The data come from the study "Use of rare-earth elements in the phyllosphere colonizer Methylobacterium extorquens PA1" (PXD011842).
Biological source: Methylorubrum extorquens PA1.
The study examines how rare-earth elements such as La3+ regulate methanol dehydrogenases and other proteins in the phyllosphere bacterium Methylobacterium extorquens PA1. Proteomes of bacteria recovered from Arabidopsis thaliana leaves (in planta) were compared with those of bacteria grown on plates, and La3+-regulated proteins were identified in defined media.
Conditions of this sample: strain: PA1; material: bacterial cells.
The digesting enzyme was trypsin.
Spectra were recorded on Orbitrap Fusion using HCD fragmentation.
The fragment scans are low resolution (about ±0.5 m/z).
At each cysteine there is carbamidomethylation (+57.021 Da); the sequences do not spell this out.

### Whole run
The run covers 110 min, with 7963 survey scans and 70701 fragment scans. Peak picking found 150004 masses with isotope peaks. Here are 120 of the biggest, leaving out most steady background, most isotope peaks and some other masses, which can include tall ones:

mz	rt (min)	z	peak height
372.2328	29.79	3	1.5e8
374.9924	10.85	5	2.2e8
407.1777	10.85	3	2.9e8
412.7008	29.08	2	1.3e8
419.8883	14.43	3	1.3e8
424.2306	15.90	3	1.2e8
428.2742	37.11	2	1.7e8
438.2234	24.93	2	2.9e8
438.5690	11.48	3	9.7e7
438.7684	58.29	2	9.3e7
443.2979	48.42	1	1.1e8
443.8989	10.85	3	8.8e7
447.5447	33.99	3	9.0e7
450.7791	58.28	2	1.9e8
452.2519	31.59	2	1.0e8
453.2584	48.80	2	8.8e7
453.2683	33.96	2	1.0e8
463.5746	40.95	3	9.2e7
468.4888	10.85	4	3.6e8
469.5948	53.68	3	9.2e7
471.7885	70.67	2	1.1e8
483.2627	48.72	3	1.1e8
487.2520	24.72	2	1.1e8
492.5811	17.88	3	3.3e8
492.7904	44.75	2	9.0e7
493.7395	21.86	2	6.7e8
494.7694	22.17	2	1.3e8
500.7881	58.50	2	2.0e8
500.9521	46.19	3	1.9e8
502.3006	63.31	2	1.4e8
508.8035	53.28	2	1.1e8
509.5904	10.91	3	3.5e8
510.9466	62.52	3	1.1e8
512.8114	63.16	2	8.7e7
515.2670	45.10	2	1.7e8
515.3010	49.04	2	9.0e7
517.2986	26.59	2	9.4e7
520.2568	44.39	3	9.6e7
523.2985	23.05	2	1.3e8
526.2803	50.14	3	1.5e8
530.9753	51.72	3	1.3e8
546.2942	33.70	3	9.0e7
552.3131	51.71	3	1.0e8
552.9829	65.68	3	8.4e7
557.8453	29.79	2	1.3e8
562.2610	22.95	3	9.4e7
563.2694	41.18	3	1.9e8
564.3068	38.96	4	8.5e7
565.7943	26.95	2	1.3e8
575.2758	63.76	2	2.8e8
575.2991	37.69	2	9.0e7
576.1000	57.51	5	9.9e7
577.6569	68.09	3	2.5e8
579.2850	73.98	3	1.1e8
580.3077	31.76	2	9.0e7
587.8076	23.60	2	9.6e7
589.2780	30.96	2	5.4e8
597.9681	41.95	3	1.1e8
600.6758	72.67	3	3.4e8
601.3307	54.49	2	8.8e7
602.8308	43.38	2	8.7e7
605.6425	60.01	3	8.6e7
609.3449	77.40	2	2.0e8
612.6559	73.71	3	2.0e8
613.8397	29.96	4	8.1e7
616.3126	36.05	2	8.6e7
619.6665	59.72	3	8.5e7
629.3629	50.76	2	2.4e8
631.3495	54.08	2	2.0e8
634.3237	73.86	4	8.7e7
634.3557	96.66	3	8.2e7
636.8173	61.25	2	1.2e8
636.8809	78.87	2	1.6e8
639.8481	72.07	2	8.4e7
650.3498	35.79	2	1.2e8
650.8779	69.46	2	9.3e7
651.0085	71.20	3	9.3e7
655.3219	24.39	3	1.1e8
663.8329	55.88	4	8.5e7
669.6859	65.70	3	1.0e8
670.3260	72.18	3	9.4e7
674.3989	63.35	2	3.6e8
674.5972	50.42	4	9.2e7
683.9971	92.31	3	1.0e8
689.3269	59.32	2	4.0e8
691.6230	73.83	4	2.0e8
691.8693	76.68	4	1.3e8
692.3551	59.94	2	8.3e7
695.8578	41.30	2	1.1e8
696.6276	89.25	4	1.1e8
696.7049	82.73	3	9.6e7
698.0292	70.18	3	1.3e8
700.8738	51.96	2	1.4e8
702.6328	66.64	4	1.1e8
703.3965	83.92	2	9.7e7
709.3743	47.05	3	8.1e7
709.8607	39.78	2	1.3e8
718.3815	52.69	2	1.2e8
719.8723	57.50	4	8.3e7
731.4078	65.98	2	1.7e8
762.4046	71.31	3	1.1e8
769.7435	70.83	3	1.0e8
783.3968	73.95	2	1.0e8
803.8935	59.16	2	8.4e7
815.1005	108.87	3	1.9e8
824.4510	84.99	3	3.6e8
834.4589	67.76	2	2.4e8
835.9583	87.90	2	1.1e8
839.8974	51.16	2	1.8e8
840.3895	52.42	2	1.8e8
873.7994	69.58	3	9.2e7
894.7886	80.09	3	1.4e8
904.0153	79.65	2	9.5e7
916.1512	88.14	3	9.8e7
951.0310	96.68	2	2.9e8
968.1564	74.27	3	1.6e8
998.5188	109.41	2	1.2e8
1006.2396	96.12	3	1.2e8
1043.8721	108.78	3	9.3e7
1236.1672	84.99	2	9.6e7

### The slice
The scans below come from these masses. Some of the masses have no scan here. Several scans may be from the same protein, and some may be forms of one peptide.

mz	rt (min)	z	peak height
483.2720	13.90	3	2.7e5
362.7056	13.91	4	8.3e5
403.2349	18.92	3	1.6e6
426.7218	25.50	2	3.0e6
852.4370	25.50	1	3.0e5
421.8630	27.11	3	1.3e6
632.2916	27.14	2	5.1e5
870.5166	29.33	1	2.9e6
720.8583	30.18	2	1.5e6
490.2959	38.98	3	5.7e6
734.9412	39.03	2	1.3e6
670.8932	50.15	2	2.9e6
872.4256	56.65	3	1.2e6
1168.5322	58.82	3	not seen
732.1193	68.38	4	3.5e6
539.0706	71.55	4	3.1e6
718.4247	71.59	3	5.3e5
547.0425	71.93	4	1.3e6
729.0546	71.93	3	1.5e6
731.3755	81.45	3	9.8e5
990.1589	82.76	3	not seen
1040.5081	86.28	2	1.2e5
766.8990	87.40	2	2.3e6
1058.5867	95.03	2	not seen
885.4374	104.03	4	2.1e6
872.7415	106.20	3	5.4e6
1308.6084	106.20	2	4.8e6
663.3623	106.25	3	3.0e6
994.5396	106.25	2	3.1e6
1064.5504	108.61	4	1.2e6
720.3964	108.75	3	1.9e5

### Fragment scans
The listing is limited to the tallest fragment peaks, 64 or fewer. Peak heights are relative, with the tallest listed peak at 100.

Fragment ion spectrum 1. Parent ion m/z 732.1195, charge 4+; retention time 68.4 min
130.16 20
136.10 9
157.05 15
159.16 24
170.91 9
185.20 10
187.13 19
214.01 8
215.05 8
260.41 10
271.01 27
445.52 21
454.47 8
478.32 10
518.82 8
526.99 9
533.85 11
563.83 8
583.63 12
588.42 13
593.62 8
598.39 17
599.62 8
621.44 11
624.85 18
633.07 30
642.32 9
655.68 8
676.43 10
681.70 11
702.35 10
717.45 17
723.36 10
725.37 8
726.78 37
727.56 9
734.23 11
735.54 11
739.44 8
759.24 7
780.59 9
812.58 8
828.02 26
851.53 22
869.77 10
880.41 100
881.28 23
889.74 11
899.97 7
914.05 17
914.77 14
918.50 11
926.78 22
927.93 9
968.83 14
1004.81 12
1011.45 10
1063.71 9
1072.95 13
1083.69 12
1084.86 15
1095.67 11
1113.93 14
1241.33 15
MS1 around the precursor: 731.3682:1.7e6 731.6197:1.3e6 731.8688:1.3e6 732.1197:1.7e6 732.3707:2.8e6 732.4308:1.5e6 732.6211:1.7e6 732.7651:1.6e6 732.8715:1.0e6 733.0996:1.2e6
Fragment assignments: 880.41: b15++ or y22+++, 726.78: y6+, 159.16: immonium W, 851.53: b21+++ or y21+++, 445.52: y7++, 914.05: y23+++, 1113.93: y18++, 889.74: b22+++ or y7+, 136.10: immonium Y
Possible identities:
1. WTSAPRPQLTDDLYNYDYRVPNLK 90%
From: Amidinotransferase (gatm, A0A1S1P0T0, Methylorubrum extorquens)

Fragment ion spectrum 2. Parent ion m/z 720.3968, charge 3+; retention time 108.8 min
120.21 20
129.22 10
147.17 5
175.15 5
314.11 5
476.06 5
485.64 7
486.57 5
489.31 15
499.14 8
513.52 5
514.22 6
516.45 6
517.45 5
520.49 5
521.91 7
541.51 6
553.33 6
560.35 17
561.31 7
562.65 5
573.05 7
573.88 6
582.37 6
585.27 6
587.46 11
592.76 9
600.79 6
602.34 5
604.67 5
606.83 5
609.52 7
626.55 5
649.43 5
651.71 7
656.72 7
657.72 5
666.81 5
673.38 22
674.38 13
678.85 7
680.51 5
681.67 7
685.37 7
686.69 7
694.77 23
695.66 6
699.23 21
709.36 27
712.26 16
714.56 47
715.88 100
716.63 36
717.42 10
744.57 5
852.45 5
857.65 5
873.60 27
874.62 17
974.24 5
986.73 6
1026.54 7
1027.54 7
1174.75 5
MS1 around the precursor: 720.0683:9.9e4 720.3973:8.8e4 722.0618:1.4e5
Fragment assignments: 714.56: precursor-H2O+++, 873.60: y9+, 673.38: y7+, 120.21: immonium F, 874.62: y9+ M+1, 560.35: y6+, 489.31: y5+, 587.46: b10++, 129.22: y1-H2O+, 1026.54: b9+, 561.31: y6+ M+1, 986.73: y10+, 147.17: y1+
Possible identities:
1. K(carb)LAQAELDNFISILAGEGVK 20%
2. (carb)-KLAQAELDNFISILAGEGVK 5%
These differ only in where the modification sits.
From: Amidinotransferase (gatm, A0A1S1P0T0, Methylorubrum extorquens), if the peptide is right

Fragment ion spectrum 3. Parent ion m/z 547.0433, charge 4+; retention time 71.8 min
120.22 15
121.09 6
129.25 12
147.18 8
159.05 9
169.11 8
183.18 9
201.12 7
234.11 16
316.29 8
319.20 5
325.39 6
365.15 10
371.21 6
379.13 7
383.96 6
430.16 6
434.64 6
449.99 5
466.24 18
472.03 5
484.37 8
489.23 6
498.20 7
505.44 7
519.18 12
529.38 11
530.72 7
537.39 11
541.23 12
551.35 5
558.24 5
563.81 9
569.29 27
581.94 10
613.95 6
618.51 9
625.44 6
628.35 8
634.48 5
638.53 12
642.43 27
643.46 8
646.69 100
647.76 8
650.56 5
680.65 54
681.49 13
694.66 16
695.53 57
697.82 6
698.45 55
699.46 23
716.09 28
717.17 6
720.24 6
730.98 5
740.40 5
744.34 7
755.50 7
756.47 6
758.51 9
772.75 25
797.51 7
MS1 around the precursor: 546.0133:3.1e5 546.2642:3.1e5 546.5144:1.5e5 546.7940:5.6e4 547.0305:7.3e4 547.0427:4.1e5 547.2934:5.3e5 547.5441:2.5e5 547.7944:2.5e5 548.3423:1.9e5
Fragment assignments: 646.69: b11++, 698.45: y6+, 680.65: y12++ or b18+++, 716.09: y13++, 642.43: b5+, 569.29: y5+, 772.75: y14++, 699.46: y6+ M+1, 234.11: y2+, 120.22: immonium F, 529.38: b4+, 365.15: y3+, 159.05: immonium W, 183.18: y3++, 147.18: y1+, 643.46: b5+ M+1, 505.44: y9++, 755.50: b6+, 797.51: y7+, 430.16: b3+, 625.44: b5-NH3+, 551.35: y5-H2O+
Possible identities:
1. KWDVLIAPRPDPVEGFMSK 99%
From: Amidinotransferase (gatm, A0A1S1P0T0, Methylorubrum extorquens)

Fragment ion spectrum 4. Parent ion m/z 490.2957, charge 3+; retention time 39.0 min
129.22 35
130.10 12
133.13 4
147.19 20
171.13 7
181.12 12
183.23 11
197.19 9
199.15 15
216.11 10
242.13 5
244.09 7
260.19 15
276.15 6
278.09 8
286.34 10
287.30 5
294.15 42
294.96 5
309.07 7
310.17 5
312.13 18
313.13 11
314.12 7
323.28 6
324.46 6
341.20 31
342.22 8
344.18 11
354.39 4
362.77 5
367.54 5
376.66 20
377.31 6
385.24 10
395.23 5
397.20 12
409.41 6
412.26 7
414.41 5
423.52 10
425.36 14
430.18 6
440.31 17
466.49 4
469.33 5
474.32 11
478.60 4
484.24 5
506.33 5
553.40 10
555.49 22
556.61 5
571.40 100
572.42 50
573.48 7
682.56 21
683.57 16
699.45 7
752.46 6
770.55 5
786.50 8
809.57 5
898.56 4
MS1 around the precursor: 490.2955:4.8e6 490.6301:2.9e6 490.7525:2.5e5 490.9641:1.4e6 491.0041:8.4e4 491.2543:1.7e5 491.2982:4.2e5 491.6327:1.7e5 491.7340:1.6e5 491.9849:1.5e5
Fragment assignments: 571.40: y5+, 572.42: y5+ M+1, 129.22: y1-H2O+, 341.20: b3+, 555.49: b5+, 147.19: y1+, 440.31: b4+, 260.19: y2+, 474.32: y4+, 553.40: y5-H2O+, 286.34: y5++, 786.50: y7+, 171.13: b3++, 699.45: y6+, 752.46: b7-H2O+, 323.28: b3-H2O+, 770.55: b7+, 556.61: b5+ M+1, 898.56: b8+
Possible identities:
1. KIVVDQSQPTLIK 99%
From: Amidinotransferase (gatm, A0A1S1P0T0, Methylorubrum extorquens)

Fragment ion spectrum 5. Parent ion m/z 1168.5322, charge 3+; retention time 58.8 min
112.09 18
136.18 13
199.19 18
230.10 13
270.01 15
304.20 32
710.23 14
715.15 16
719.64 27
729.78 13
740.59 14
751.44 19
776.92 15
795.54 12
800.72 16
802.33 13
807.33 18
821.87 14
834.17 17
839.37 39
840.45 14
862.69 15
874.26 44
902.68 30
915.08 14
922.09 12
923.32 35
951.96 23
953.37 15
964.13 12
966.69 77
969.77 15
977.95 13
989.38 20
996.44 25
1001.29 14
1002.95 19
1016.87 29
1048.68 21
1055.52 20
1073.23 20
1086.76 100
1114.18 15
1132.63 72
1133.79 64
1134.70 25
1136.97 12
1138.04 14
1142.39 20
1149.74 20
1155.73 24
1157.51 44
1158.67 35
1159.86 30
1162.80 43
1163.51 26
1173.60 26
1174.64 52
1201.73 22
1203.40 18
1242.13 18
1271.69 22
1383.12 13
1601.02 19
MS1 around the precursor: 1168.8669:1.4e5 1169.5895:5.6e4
Fragment assignments: 1157.51: b10+, 874.26: y16++, 1158.67: b10+ M+1, 304.20: y2+, 1173.60: y22++, 751.44: y13++, 715.15: b13++, 821.87: b15++, 1001.29: b19++, 136.18: immonium Y
Possible identities:
1. MDREPQITADSALVNDASSTGFSQGYEGRDER picked at isotope +1 55%
From: Amidinotransferase (gatm, A0A1S1P0T0, Methylorubrum extorquens), if the peptide is right

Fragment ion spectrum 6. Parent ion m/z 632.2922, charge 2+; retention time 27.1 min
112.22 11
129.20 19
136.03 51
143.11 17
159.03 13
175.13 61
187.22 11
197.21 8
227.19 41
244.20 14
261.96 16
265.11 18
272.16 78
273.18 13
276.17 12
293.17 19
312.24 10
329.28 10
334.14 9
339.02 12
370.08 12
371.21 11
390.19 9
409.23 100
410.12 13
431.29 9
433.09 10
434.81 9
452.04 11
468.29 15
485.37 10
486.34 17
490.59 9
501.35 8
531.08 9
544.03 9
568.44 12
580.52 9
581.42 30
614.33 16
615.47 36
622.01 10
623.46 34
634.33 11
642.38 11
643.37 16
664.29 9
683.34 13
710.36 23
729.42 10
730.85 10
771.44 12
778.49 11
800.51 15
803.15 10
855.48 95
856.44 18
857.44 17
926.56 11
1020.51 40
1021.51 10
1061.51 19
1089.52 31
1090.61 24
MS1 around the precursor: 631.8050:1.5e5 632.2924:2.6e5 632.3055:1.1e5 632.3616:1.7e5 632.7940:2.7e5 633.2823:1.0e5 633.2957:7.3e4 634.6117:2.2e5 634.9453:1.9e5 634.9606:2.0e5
Fragment assignments: 409.23: y3+, 855.48: b7+, 175.13: y1+, 136.03: immonium Y, 227.19: b2-NH3+, 1020.51: y8+, 623.46: precursor-H2O++, 1089.52: b9+, 581.42: y5+, 1090.61: b9+ M+1, 710.36: y6+, 1061.51: a9+, 856.44: b7+ M+1, 857.44: y7+, 244.20: b2+, 410.12: y3+ M+1, 683.34: b5+, 926.56: b8+, 1021.51: y8+ M+1, 390.19: b3-NH3+
Possible identities:
1. SRYFEGDAYR 99%
From: Amidinotransferase (gatm, A0A1S1P0T0, Methylorubrum extorquens)

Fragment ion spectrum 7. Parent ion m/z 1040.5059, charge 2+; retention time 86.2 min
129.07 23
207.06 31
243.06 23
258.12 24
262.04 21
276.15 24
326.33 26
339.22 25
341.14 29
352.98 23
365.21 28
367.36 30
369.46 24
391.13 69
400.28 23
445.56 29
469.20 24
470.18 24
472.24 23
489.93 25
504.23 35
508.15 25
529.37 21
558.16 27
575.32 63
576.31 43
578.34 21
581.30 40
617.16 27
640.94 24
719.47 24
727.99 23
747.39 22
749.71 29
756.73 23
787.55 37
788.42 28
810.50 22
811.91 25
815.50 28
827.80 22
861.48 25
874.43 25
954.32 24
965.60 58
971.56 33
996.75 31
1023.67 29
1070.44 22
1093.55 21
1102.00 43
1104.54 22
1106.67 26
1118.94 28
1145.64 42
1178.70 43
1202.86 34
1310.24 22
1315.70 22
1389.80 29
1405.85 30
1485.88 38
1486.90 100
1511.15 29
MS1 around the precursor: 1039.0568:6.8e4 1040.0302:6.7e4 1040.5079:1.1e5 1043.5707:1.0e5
Fragment assignments: 391.13: y3+, 575.32: y5+, 1102.00: y10+, 1485.88: y13+, 787.55: y7+, 504.23: y4+, 1202.86: y11+, 508.15: b4+ or y9++, 258.12: y2-H2O+, 276.15: y2+, 129.07: y1-H2O+
Possible identities:
1. ISM(ox)CSPWTSINVLAIDEK 99%
From: Amidinotransferase (gatm, A0A1S1P0T0, Methylorubrum extorquens)

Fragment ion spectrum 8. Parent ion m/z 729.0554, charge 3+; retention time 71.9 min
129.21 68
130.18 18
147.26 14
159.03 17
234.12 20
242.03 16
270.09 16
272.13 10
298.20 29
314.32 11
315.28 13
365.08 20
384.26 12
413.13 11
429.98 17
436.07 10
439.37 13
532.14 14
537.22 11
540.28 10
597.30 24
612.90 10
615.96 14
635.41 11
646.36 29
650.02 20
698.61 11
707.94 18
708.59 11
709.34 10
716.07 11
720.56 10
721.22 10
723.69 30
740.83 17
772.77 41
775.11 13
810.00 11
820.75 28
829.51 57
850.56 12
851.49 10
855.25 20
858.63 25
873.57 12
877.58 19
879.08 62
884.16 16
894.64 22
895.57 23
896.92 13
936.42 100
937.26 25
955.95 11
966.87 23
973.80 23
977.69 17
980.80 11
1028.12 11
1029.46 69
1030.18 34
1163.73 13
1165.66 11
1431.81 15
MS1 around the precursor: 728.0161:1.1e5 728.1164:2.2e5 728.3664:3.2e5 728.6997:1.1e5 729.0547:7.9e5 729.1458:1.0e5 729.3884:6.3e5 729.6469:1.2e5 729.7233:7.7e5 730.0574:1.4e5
The same neutral mass as scan 3, in a different charge state and at about the same time. The peaks in common include that scan's b11++, y1+, y2+, y3+, y13++ and y14++.
Fragment assignments: 936.42: y17++, 1029.46: y18++, 129.21: y1-H2O+, 772.77: y14++, 646.36: b11++, 298.20: b2-NH3+, 895.57: a8+, 894.64: y8+, 234.12: y2+, 365.08: y3+, 159.03: immonium W, 147.26: y1+, 315.28: b2+, 413.13: b3-NH3+, 716.07: y13++, 540.28: b9++
Possible identities:
1. KWDVLIAPRPDPVEGFMSK 99%
From: Amidinotransferase (gatm, A0A1S1P0T0, Methylorubrum extorquens)

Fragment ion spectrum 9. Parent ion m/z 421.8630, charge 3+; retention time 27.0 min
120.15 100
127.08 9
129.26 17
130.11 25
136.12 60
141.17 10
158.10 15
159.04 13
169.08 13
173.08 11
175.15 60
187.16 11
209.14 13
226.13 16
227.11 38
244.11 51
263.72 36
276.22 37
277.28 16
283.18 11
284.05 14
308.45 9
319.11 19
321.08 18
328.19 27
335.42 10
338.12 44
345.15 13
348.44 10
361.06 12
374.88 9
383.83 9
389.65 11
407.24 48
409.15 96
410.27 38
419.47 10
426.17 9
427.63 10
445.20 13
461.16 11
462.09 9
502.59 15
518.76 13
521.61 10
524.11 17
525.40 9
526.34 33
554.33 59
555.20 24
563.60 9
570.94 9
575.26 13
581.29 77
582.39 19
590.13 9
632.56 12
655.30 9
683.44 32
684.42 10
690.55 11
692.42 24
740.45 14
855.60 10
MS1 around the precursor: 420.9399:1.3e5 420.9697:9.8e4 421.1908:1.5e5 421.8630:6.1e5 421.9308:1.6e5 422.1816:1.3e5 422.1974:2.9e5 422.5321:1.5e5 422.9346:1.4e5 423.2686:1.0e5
The same neutral mass as scan 6, at another charge and at about the same time. Recurring here: that scan's b2+, b5+, y1+, y3+ and y5+.
Fragment assignments: 120.15: immonium F, 409.15: y3+, 581.29: y5+, 136.12: immonium Y, 175.15: y1+, 554.33: b4+, 244.11: b2+, 407.24: b3+, 338.12: y2+, 227.11: b2-NH3+, 683.44: b5+, 555.20: b4+ M+1, 582.39: y5+ M+1, 524.11: y4+, 226.13: b2-H2O+, 158.10: y1-NH3+, 740.45: b6+, 684.42: b5+ M+1
Possible identities:
1. SRYFEGDAYR 99%
From: Amidinotransferase (gatm, A0A1S1P0T0, Methylorubrum extorquens)

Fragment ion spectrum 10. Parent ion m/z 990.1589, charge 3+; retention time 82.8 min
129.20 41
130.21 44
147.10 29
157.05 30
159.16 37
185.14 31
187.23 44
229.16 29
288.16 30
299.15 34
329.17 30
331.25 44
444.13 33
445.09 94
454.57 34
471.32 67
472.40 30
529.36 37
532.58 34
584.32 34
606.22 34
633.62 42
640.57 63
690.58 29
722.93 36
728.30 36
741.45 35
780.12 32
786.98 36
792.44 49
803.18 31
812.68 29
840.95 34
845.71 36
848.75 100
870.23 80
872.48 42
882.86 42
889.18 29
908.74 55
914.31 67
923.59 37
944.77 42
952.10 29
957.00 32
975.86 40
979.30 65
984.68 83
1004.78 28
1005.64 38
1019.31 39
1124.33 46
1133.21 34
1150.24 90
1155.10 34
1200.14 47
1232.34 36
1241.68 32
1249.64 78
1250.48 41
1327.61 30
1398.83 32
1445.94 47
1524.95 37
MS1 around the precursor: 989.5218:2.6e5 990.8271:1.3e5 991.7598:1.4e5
Fragment assignments: 1249.64: b20++, 471.32: y4+, 1200.14: b19++, 331.25: b2+, 944.77: y15++, 129.20: y1-H2O+, 159.16: immonium W, 889.18: y7+, 147.10: y1+, 1004.78: y8+
Possible identities:
1. (carb)-WTSAPRPQLTDDLYNYDYRVPNLK 25%
From: Amidinotransferase (gatm, A0A1S1P0T0, Methylorubrum extorquens), if the peptide is right

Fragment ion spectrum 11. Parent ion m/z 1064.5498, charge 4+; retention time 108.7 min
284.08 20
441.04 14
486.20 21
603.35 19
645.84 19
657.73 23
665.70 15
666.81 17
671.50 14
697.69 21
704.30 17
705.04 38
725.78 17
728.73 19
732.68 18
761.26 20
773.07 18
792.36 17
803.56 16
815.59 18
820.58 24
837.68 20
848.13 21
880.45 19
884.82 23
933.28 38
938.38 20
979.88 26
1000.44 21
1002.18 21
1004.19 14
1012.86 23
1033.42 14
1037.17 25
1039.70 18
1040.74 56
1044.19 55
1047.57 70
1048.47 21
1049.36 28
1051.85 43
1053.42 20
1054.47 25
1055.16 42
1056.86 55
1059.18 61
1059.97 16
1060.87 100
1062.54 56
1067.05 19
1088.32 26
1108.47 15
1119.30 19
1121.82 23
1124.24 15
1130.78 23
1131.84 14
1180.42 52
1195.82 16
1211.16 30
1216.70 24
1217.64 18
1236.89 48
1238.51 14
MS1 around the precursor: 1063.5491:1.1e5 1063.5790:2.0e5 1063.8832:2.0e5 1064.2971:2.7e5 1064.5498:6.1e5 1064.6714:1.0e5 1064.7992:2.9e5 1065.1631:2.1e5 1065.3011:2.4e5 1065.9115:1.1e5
Fragment assignments: -
Possible identities: none found

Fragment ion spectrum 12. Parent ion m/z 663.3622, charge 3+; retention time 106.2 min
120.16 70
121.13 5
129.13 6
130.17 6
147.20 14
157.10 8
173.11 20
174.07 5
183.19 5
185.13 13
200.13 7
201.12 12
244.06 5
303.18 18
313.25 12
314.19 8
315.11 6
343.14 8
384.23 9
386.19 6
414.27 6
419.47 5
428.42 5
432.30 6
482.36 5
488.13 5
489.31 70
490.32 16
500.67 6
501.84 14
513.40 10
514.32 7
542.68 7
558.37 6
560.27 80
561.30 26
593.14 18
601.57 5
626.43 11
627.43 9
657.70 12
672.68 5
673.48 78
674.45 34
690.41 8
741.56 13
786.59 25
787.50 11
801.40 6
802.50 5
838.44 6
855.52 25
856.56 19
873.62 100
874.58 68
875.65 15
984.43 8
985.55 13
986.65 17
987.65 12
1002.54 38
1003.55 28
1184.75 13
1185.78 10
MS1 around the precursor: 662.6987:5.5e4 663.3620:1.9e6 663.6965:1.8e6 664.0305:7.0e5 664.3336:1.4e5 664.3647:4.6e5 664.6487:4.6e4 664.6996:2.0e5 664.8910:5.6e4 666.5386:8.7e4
Fragment assignments: 873.62: y9+, 560.27: y6+, 673.48: y7+, 489.31: y5+, 120.16: immonium F, 874.58: y9+ M+1, 1002.54: b9+, 674.45: y7+ M+1, 1003.55: b9+ M+1, 561.30: y6+ M+1, 855.52: b8+, 786.59: y8+, 593.14: b11-H2O++, 303.18: y3+, 986.65: y10+, 490.32: y5+ M+1, 501.84: b9++, 147.20: y1+, 185.13: b2+, 1184.75: b11-H2O+, 985.55: b9-NH3+, 741.56: b7+ or b14-H2O++, 987.65: y10+ M+1, 313.25: b3+, 657.70: precursor-H2O+++, 787.50: y8+ M+1, 626.43: b6+, 513.40: b5+, 1185.78: b11-H2O+ M+1, 384.23: b4+, 130.17: y1-NH3+, 432.30: y4+, 414.27: y4-H2O+, 129.13: y1-H2O+
Possible identities:
1. LAQAELDNFISILAGEGVK 99%
From: Amidinotransferase (gatm, A0A1S1P0T0, Methylorubrum extorquens)

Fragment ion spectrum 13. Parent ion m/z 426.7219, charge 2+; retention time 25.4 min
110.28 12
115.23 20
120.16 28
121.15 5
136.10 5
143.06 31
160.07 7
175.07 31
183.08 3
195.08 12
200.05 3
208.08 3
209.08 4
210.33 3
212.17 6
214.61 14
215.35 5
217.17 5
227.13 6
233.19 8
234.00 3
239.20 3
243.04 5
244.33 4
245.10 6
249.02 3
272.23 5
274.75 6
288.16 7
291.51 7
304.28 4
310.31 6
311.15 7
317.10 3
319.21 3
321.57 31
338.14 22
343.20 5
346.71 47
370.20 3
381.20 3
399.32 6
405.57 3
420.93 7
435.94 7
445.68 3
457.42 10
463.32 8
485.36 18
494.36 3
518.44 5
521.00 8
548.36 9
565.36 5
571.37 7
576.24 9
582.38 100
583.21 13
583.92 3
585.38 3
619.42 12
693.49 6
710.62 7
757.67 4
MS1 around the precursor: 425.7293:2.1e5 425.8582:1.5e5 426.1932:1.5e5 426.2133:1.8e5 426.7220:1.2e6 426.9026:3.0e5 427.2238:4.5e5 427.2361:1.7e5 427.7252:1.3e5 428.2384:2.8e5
Fragment assignments: 582.38: y4+, 175.07: y1+, 143.06: b2+, 120.16: immonium F, 338.14: y2+, 115.23: a2+, 485.36: y3+, 583.21: y4+ M+1, 136.10: immonium Y
Possible identities:
1. AAQPFYR 99%
From: Amidinotransferase (gatm, A0A1S1P0T0, Methylorubrum extorquens)

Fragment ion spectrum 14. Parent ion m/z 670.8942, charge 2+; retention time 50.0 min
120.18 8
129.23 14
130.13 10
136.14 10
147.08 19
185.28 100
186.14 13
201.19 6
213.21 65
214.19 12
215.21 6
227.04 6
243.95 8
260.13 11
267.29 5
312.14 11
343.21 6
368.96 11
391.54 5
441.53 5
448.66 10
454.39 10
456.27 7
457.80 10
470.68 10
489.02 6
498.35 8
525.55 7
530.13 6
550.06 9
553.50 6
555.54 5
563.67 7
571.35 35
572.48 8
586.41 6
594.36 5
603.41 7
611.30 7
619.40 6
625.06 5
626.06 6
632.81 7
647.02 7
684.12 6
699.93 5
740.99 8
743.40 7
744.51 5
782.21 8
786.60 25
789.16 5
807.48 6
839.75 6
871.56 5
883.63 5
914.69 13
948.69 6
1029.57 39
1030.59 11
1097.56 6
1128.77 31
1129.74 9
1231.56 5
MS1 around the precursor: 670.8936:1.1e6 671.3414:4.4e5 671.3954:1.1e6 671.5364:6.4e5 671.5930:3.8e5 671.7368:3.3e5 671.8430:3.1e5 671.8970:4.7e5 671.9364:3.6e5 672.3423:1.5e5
Against scan 4, the neutral mass is about 128.09 Da lighter. Recurring here: scan 4's y1+, y2+, y5+ and y7+. Moved by the same mass: scan 4's b3+ to 213.21 (b2+ here), b4+ to 312.14 (b3+ here).
Fragment assignments: 185.28: a2+, 213.21: b2+, 1029.57: y9+, 571.35: y5+, 1128.77: y10+, 786.60: y7+, 147.08: y1+, 129.23: y1-H2O+, 914.69: y8+, 260.13: y2+, 312.14: b3+, 1030.59: y9+ M+1, 457.80: y8++, 1129.74: y10+ M+1, 572.48: y5+ M+1, 456.27: y4-H2O+, 553.50: y5-H2O+
Possible identities:
1. IVVDQSQPTLIK 99%
From: Amidinotransferase (gatm, A0A1S1P0T0, Methylorubrum extorquens)

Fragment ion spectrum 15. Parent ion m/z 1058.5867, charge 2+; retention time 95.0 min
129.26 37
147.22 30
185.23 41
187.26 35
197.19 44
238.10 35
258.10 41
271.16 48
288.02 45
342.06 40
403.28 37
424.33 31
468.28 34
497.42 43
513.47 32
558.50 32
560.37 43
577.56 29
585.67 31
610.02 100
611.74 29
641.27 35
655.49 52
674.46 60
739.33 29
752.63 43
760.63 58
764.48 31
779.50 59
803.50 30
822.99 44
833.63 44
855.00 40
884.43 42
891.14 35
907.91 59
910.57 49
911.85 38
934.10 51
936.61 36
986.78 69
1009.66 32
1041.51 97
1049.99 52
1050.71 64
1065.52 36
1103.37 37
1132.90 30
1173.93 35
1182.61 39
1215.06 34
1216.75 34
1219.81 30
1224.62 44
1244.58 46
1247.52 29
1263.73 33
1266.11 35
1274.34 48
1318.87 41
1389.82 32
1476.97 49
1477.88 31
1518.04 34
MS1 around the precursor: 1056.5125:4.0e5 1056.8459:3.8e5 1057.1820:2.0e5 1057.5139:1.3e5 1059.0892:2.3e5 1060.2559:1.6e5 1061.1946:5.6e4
Relative to scan 12, this peptide measures about 128.09 Da heavier. The peaks in common include that scan's y1+, y6+ and y10+. Shifted by that mass: scan 12's b5+ to 641.27 (b6+ here).
Fragment assignments: 986.78: y10+, 1049.99: precursor-H2O++, 560.37: y6+, 641.27: b6+, 147.22: y1+, 1247.52: y12+
Possible identities:
1. KLAQAELDNFISILAGEGVK 90%
From: Amidinotransferase (gatm, A0A1S1P0T0, Methylorubrum extorquens)

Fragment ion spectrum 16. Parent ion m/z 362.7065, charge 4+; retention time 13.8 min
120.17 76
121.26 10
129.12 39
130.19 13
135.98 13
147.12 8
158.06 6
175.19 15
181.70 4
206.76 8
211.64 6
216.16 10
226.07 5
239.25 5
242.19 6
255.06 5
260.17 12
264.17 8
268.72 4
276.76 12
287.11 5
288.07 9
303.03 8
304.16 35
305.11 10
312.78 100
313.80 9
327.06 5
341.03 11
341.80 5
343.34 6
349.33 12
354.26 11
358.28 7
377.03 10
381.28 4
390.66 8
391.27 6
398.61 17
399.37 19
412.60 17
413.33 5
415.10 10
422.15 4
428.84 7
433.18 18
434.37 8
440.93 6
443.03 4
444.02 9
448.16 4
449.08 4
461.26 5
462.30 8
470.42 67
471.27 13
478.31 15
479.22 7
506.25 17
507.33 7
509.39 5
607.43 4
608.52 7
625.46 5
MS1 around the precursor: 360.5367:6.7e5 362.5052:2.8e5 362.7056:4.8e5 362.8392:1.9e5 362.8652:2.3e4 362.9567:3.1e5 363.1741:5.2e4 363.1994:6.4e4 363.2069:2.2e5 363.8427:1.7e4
Fragment assignments: 312.78: b5++ or y5++, 120.17: immonium F, 470.42: y8++ or b8++, 412.60: y7++ or b7++, 147.12: y1+
Possible identities:
1. VRRPDTVDFSKK 90%
From: Amidinotransferase (gatm, A0A1S1P0T0, Methylorubrum extorquens)

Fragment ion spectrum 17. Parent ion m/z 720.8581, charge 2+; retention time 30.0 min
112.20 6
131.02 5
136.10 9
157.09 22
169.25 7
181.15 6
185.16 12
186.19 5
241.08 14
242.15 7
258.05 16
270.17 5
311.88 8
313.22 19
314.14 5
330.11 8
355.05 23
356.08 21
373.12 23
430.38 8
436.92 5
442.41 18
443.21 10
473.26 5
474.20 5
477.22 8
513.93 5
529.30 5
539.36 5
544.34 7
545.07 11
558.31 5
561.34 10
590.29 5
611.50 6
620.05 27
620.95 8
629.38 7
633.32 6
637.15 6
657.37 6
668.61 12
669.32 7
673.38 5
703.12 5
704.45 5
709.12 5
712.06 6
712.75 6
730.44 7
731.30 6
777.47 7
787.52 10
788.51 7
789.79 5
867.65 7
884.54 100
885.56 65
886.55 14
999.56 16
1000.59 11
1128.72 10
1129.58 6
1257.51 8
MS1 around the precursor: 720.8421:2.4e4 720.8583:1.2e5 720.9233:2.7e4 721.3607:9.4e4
Fragment assignments: 884.54: y9+, 885.56: y9+ M+1, 620.05: y12-H2O++, 157.09: y1-H2O+ or a2+, 313.22: b3+, 442.41: b4+, 999.56: y10+, 185.16: b2+, 1000.59: y10+ M+1, 1128.72: y11+, 787.52: y8+, 730.44: y7+, 544.34: y5+, 712.06: precursor-H2O++, 1129.58: y11+ M+1, 539.36: b5-H2O+, 673.38: y6+, 473.26: y4+, 529.30: a5+
Possible identities:
1. ALQEDPGGEAQVAR 99%
From: Uncharacterized protein (BK022_24945, A0A1S1P052, Methylorubrum extorquens)

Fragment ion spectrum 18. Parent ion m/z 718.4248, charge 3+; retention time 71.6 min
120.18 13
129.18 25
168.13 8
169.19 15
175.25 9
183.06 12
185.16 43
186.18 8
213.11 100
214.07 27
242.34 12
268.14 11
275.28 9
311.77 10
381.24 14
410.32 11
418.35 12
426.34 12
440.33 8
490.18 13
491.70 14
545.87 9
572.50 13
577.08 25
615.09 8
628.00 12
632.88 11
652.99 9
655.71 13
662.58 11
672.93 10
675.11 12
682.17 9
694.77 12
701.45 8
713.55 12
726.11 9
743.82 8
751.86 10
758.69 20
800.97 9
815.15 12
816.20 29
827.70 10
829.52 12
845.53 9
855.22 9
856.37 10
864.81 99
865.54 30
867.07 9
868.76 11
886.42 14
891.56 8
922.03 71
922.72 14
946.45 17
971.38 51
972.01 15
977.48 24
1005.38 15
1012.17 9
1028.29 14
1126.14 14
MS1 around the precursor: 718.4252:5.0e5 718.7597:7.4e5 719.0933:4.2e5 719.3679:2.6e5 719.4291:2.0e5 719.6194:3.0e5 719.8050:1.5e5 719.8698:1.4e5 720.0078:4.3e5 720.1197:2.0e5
Fragment assignments: 213.11: b2+, 864.81: y15++, 971.38: y17++, 185.16: a2+, 816.20: y14++, 758.69: y13++, 426.34: b4+, 275.28: y2+
Possible identities:
1. VLVNPDYIDVEKLPAVLKK 90%
From: Amidinotransferase (gatm, A0A1S1P0T0, Methylorubrum extorquens)

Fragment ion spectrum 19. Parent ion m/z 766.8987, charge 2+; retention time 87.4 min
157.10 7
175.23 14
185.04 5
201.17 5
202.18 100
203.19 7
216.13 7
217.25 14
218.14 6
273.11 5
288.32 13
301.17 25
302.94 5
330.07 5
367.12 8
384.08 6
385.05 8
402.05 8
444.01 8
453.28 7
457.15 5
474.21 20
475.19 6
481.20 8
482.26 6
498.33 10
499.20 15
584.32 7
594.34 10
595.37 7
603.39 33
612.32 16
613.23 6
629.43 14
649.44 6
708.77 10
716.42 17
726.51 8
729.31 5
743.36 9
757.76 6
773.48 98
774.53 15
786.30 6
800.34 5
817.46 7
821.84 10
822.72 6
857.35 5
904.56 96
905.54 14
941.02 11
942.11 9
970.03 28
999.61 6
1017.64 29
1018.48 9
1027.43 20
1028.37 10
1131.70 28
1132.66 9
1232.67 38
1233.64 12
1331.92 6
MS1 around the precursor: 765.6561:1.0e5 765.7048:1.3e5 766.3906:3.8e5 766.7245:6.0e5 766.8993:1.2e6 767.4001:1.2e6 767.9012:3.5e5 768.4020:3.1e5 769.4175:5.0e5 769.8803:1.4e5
Fragment assignments: 202.18: b2+, 773.48: y6+, 904.56: y7+, 1232.67: y10+, 603.39: y4+, 1017.64: y8+, 1131.70: y9+, 301.17: b3+, 474.21: y3+, 716.42: y5+, 612.32: b6-NH3+, 774.53: y6+ M+1, 499.20: b5-NH3+, 905.54: y7+ M+1, 175.23: y1+, 629.43: b6+, 288.32: y2+, 1233.64: y10+ M+1, 498.33: b5-H2O+, 743.36: b7-NH3+, 1018.48: y8+ M+1, 1132.66: y9+ M+1, 444.01: y7-H2O++, 157.10: y1-H2O+, 817.46: b8+, 613.23: b6-NH3+ M+1, 475.19: y3+ M+1, 1331.92: y11+, 999.61: y8-H2O+, 273.11: a3+, 185.04: b2-NH3+, 800.34: b8-NH3+
Possible identities:
1. SNVTNLMGIEWLR 99%
From: Amidinotransferase (gatm, A0A1S1P0T0, Methylorubrum extorquens)

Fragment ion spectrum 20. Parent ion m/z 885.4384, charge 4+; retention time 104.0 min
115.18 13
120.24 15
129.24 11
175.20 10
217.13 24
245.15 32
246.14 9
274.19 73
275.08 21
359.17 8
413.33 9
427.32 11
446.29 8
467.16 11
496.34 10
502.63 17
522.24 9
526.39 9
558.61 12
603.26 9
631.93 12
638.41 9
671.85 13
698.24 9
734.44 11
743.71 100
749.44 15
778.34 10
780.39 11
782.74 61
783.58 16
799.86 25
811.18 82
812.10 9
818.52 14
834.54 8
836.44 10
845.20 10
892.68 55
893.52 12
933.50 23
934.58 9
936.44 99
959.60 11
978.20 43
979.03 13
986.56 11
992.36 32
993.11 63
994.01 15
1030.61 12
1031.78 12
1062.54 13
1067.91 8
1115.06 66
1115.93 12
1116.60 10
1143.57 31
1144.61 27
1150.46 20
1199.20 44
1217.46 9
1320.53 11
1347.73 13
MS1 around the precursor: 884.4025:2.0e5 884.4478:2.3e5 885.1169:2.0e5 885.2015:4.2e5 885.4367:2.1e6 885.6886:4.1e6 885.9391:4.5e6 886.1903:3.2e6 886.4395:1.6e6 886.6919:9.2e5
Fragment assignments: 743.71: y20+++, 811.18: y15++, 274.19: y2+, 782.74: y14++, 892.68: y16++, 992.36: y18++, 1143.57: b10+, 1144.61: b10+ M+1, 933.50: b8+, 1150.46: y21++, 120.24: immonium F, 818.52: b7+, 631.93: y11++, 1030.61: b9+, 175.20: y1+, 603.26: y5+, 934.58: b8+ M+1, 834.54: y7+
Possible identities:
1. ALKDWGFDPIPAPFLSYGPFGGSFHCATLDVR 99%
From: Amidinotransferase (gatm, A0A1S1P0T0, Methylorubrum extorquens)

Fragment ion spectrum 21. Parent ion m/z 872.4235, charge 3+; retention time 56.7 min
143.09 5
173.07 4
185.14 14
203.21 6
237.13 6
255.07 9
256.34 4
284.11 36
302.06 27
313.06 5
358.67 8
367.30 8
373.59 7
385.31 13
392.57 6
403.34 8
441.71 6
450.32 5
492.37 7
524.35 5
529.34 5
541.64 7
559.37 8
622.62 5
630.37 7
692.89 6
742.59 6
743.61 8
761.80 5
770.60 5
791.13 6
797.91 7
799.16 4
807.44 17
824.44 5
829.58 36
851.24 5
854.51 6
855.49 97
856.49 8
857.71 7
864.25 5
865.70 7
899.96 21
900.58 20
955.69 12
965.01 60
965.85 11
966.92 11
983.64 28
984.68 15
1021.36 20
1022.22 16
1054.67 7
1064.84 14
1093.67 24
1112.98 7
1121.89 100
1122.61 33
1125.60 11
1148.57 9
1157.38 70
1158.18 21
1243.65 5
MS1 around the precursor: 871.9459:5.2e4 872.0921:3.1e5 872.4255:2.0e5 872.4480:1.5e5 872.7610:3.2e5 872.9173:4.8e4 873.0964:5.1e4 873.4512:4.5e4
Fragment assignments: 1121.89: y21++, 1157.38: y22++, 965.01: y17++, 284.11: b3-H2O+, 983.64: y8+, 302.06: b3+, 1093.67: y20++, 900.58: y16++, 1021.36: y18++, 807.44: y14++, 984.68: y8+ M+1, 185.14: b2-H2O+, 1064.84: y19++, 955.69: b20-H2O++, 1148.57: y22-H2O++, 559.37: y4+, 492.37: y8++, 203.21: b2+, 441.71: y7++
Possible identities:
1. DSVAGGSIESVEATEAETPPEN(deam)LRR 85%
From: Uncharacterized protein (BK022_24945, A0A1S1P052, Methylorubrum extorquens)

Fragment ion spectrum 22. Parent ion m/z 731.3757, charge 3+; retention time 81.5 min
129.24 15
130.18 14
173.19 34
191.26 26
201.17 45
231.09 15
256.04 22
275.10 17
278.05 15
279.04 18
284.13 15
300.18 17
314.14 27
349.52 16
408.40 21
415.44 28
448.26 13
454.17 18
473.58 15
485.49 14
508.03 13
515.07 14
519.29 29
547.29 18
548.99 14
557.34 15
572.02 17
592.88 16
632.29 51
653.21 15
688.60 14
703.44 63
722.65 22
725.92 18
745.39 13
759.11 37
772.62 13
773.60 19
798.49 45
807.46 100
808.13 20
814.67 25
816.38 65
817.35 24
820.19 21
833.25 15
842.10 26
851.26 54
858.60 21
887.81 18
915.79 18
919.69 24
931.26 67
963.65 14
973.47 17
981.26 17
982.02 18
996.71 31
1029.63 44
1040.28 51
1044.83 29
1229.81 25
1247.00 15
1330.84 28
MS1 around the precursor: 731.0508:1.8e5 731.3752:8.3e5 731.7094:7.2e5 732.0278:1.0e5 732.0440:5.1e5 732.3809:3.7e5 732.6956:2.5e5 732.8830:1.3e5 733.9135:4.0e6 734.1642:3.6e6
Fragment assignments: 807.46: y14++, 931.26: y16++, 816.38: y7+, 703.44: y6+, 851.26: y15++, 1040.28: y18++, 632.29: y5+, 798.49: y7-H2O+ or y14-H2O++, 201.17: b2+, 1029.63: y9+, 759.11: y13++, 173.19: a2+, 996.71: y17++, 519.29: y4+, 1330.84: y12+, 314.14: b3-H2O+, 842.10: y15-H2O++, 1229.81: y11+, 817.35: y7+ M+1, 275.10: y2+, 572.02: y10++, 745.39: b13++
Possible identities:
1. ISMCSPWTSINVLAIDEKK 99%
From: Amidinotransferase (gatm, A0A1S1P0T0, Methylorubrum extorquens)

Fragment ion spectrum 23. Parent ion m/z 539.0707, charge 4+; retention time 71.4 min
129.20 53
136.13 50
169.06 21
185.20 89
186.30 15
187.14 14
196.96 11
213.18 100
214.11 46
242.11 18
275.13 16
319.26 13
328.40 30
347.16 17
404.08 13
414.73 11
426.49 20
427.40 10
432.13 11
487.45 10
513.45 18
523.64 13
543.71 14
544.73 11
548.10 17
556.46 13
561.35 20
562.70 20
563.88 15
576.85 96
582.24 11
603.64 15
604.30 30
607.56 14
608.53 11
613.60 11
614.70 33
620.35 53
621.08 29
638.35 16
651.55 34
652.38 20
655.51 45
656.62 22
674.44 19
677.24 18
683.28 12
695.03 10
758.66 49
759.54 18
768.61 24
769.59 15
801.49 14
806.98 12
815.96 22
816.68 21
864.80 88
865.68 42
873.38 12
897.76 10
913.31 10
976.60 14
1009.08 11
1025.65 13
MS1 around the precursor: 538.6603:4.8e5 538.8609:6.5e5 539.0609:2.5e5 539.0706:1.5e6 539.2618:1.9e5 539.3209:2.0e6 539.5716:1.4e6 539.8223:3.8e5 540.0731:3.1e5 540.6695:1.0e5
The same neutral mass as scan 18, at another charge and at about the same time. Recurring here: scan 18's b2+, b4+, y2+, y13++, y14++ and y15++.
Fragment assignments: 213.18: b2+, 576.85: y15+++, 185.20: a2+, 864.80: y15++, 129.20: y1-H2O+, 136.13: immonium Y, 758.66: y13++, 655.51: y6+, 614.70: y16+++, 328.40: y6++, 768.61: y7+, 815.96: y14++, 656.62: y6+ M+1, 426.49: b4+, 677.24: y12++, 513.45: y9++, 275.13: y2+, 638.35: b6+, 769.59: y7+ M+1, 801.49: b7+, 1025.65: y9+, 487.45: y4+
Possible identities:
1. VLVNPDYIDVEKLPAVLKK 99%
From: Amidinotransferase (gatm, A0A1S1P0T0, Methylorubrum extorquens)

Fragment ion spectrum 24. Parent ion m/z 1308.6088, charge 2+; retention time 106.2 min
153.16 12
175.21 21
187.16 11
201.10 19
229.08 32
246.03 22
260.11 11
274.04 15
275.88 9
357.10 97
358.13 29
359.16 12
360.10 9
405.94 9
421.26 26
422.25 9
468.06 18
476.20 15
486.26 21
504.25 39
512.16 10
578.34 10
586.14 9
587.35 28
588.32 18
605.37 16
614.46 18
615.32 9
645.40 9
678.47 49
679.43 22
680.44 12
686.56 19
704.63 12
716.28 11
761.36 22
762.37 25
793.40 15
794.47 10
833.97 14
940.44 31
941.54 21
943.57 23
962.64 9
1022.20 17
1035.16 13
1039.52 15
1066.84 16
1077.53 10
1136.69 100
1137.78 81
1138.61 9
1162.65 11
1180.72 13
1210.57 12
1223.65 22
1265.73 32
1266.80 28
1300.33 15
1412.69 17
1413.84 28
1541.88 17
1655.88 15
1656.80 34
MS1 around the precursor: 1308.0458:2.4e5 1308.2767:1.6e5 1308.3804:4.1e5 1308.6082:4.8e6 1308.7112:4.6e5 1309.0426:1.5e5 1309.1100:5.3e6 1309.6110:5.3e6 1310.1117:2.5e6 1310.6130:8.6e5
Fragment assignments: 1136.69: y10+, 1137.78: y10+ M+1, 678.47: y6+, 1265.73: y11+, 940.44: y8+, 1266.80: y11+ M+1, 421.26: y3+, 943.57: b9-H2O+, 761.36: b7+, 679.43: y6+ M+1, 941.54: y8+ M+1, 486.26: b5+, 175.21: y1+, 614.46: b6+, 1541.88: y13+, 1412.69: y12+, 793.40: y7+, 1655.88: y14+, 1039.52: y9+, 794.47: y7+ M+1, 422.25: y3+ M+1, 615.32: b6+ M+1
Possible identities:
1. AGEPMQFTVNEFEPVFDAADFVR 99%
From: Amidinotransferase (gatm, A0A1S1P0T0, Methylorubrum extorquens)

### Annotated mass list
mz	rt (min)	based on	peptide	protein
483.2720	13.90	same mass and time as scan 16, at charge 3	VRRPDTVDFSKK	gatm
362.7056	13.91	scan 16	VRRPDTVDFSKK	gatm
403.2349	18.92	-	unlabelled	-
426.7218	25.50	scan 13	AAQPFYR	gatm
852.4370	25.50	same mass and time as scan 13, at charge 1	AAQPFYR	gatm
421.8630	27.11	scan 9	SRYFEGDAYR	gatm
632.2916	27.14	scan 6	SRYFEGDAYR	gatm
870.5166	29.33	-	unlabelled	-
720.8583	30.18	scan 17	ALQEDPGGEAQVAR	Uncharacterized protein (A0A1S1P052)
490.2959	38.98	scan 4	KIVVDQSQPTLIK	gatm
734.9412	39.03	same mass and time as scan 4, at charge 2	KIVVDQSQPTLIK	gatm
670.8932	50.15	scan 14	IVVDQSQPTLIK	gatm
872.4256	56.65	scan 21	DSVAGGSIESVEATEAETPPEN(deam)LRR	Uncharacterized protein (A0A1S1P052)
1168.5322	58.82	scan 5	MDREPQITADSALVNDASSTGFSQGYEGRDER picked at isotope +1 (uncertain)	gatm, if the peptide is right
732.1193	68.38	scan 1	WTSAPRPQLTDDLYNYDYRVPNLK	gatm
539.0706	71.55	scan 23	VLVNPDYIDVEKLPAVLKK	gatm
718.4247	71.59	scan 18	VLVNPDYIDVEKLPAVLKK	gatm
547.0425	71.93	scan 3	KWDVLIAPRPDPVEGFMSK	gatm
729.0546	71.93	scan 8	KWDVLIAPRPDPVEGFMSK	gatm
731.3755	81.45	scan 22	ISMCSPWTSINVLAIDEKK	gatm
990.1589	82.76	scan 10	(carb)-WTSAPRPQLTDDLYNYDYRVPNLK (only a guess)	gatm, if the peptide is right
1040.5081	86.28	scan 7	ISM(ox)CSPWTSINVLAIDEK	gatm
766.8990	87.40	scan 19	SNVTNLMGIEWLR	gatm
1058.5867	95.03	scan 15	KLAQAELDNFISILAGEGVK	gatm
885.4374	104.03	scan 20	ALKDWGFDPIPAPFLSYGPFGGSFHCATLDVR	gatm
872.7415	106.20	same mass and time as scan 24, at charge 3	AGEPMQFTVNEFEPVFDAADFVR	gatm
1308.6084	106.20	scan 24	AGEPMQFTVNEFEPVFDAADFVR	gatm
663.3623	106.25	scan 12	LAQAELDNFISILAGEGVK	gatm
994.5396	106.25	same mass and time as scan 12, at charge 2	LAQAELDNFISILAGEGVK	gatm
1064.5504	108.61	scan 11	unlabelled	-
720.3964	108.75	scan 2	K(carb)LAQAELDNFISILAGEGVK (only a guess)	gatm, if the peptide is right

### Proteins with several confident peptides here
- Scans 1, 3, 4, 6, 7, 8, 9, 12, 13, 14, 15, 16, 18, 19, 20, 22, 23 and 24: 15 peptides of Amidinotransferase (gatm, A0A1S1P0T0, Methylorubrum extorquens). These scans cover residues 79-85, 98-129, 165-174, 187-233, 243-255 and 289-388 of its 397 residues. Scans 2, 5 and 10 may belong here too.
- Scans 17 and 21: 2 peptides of Uncharacterized protein (BK022_24945, A0A1S1P052, Methylorubrum extorquens). These scans cover residues 41-54 and 63-87 of its 97 residues.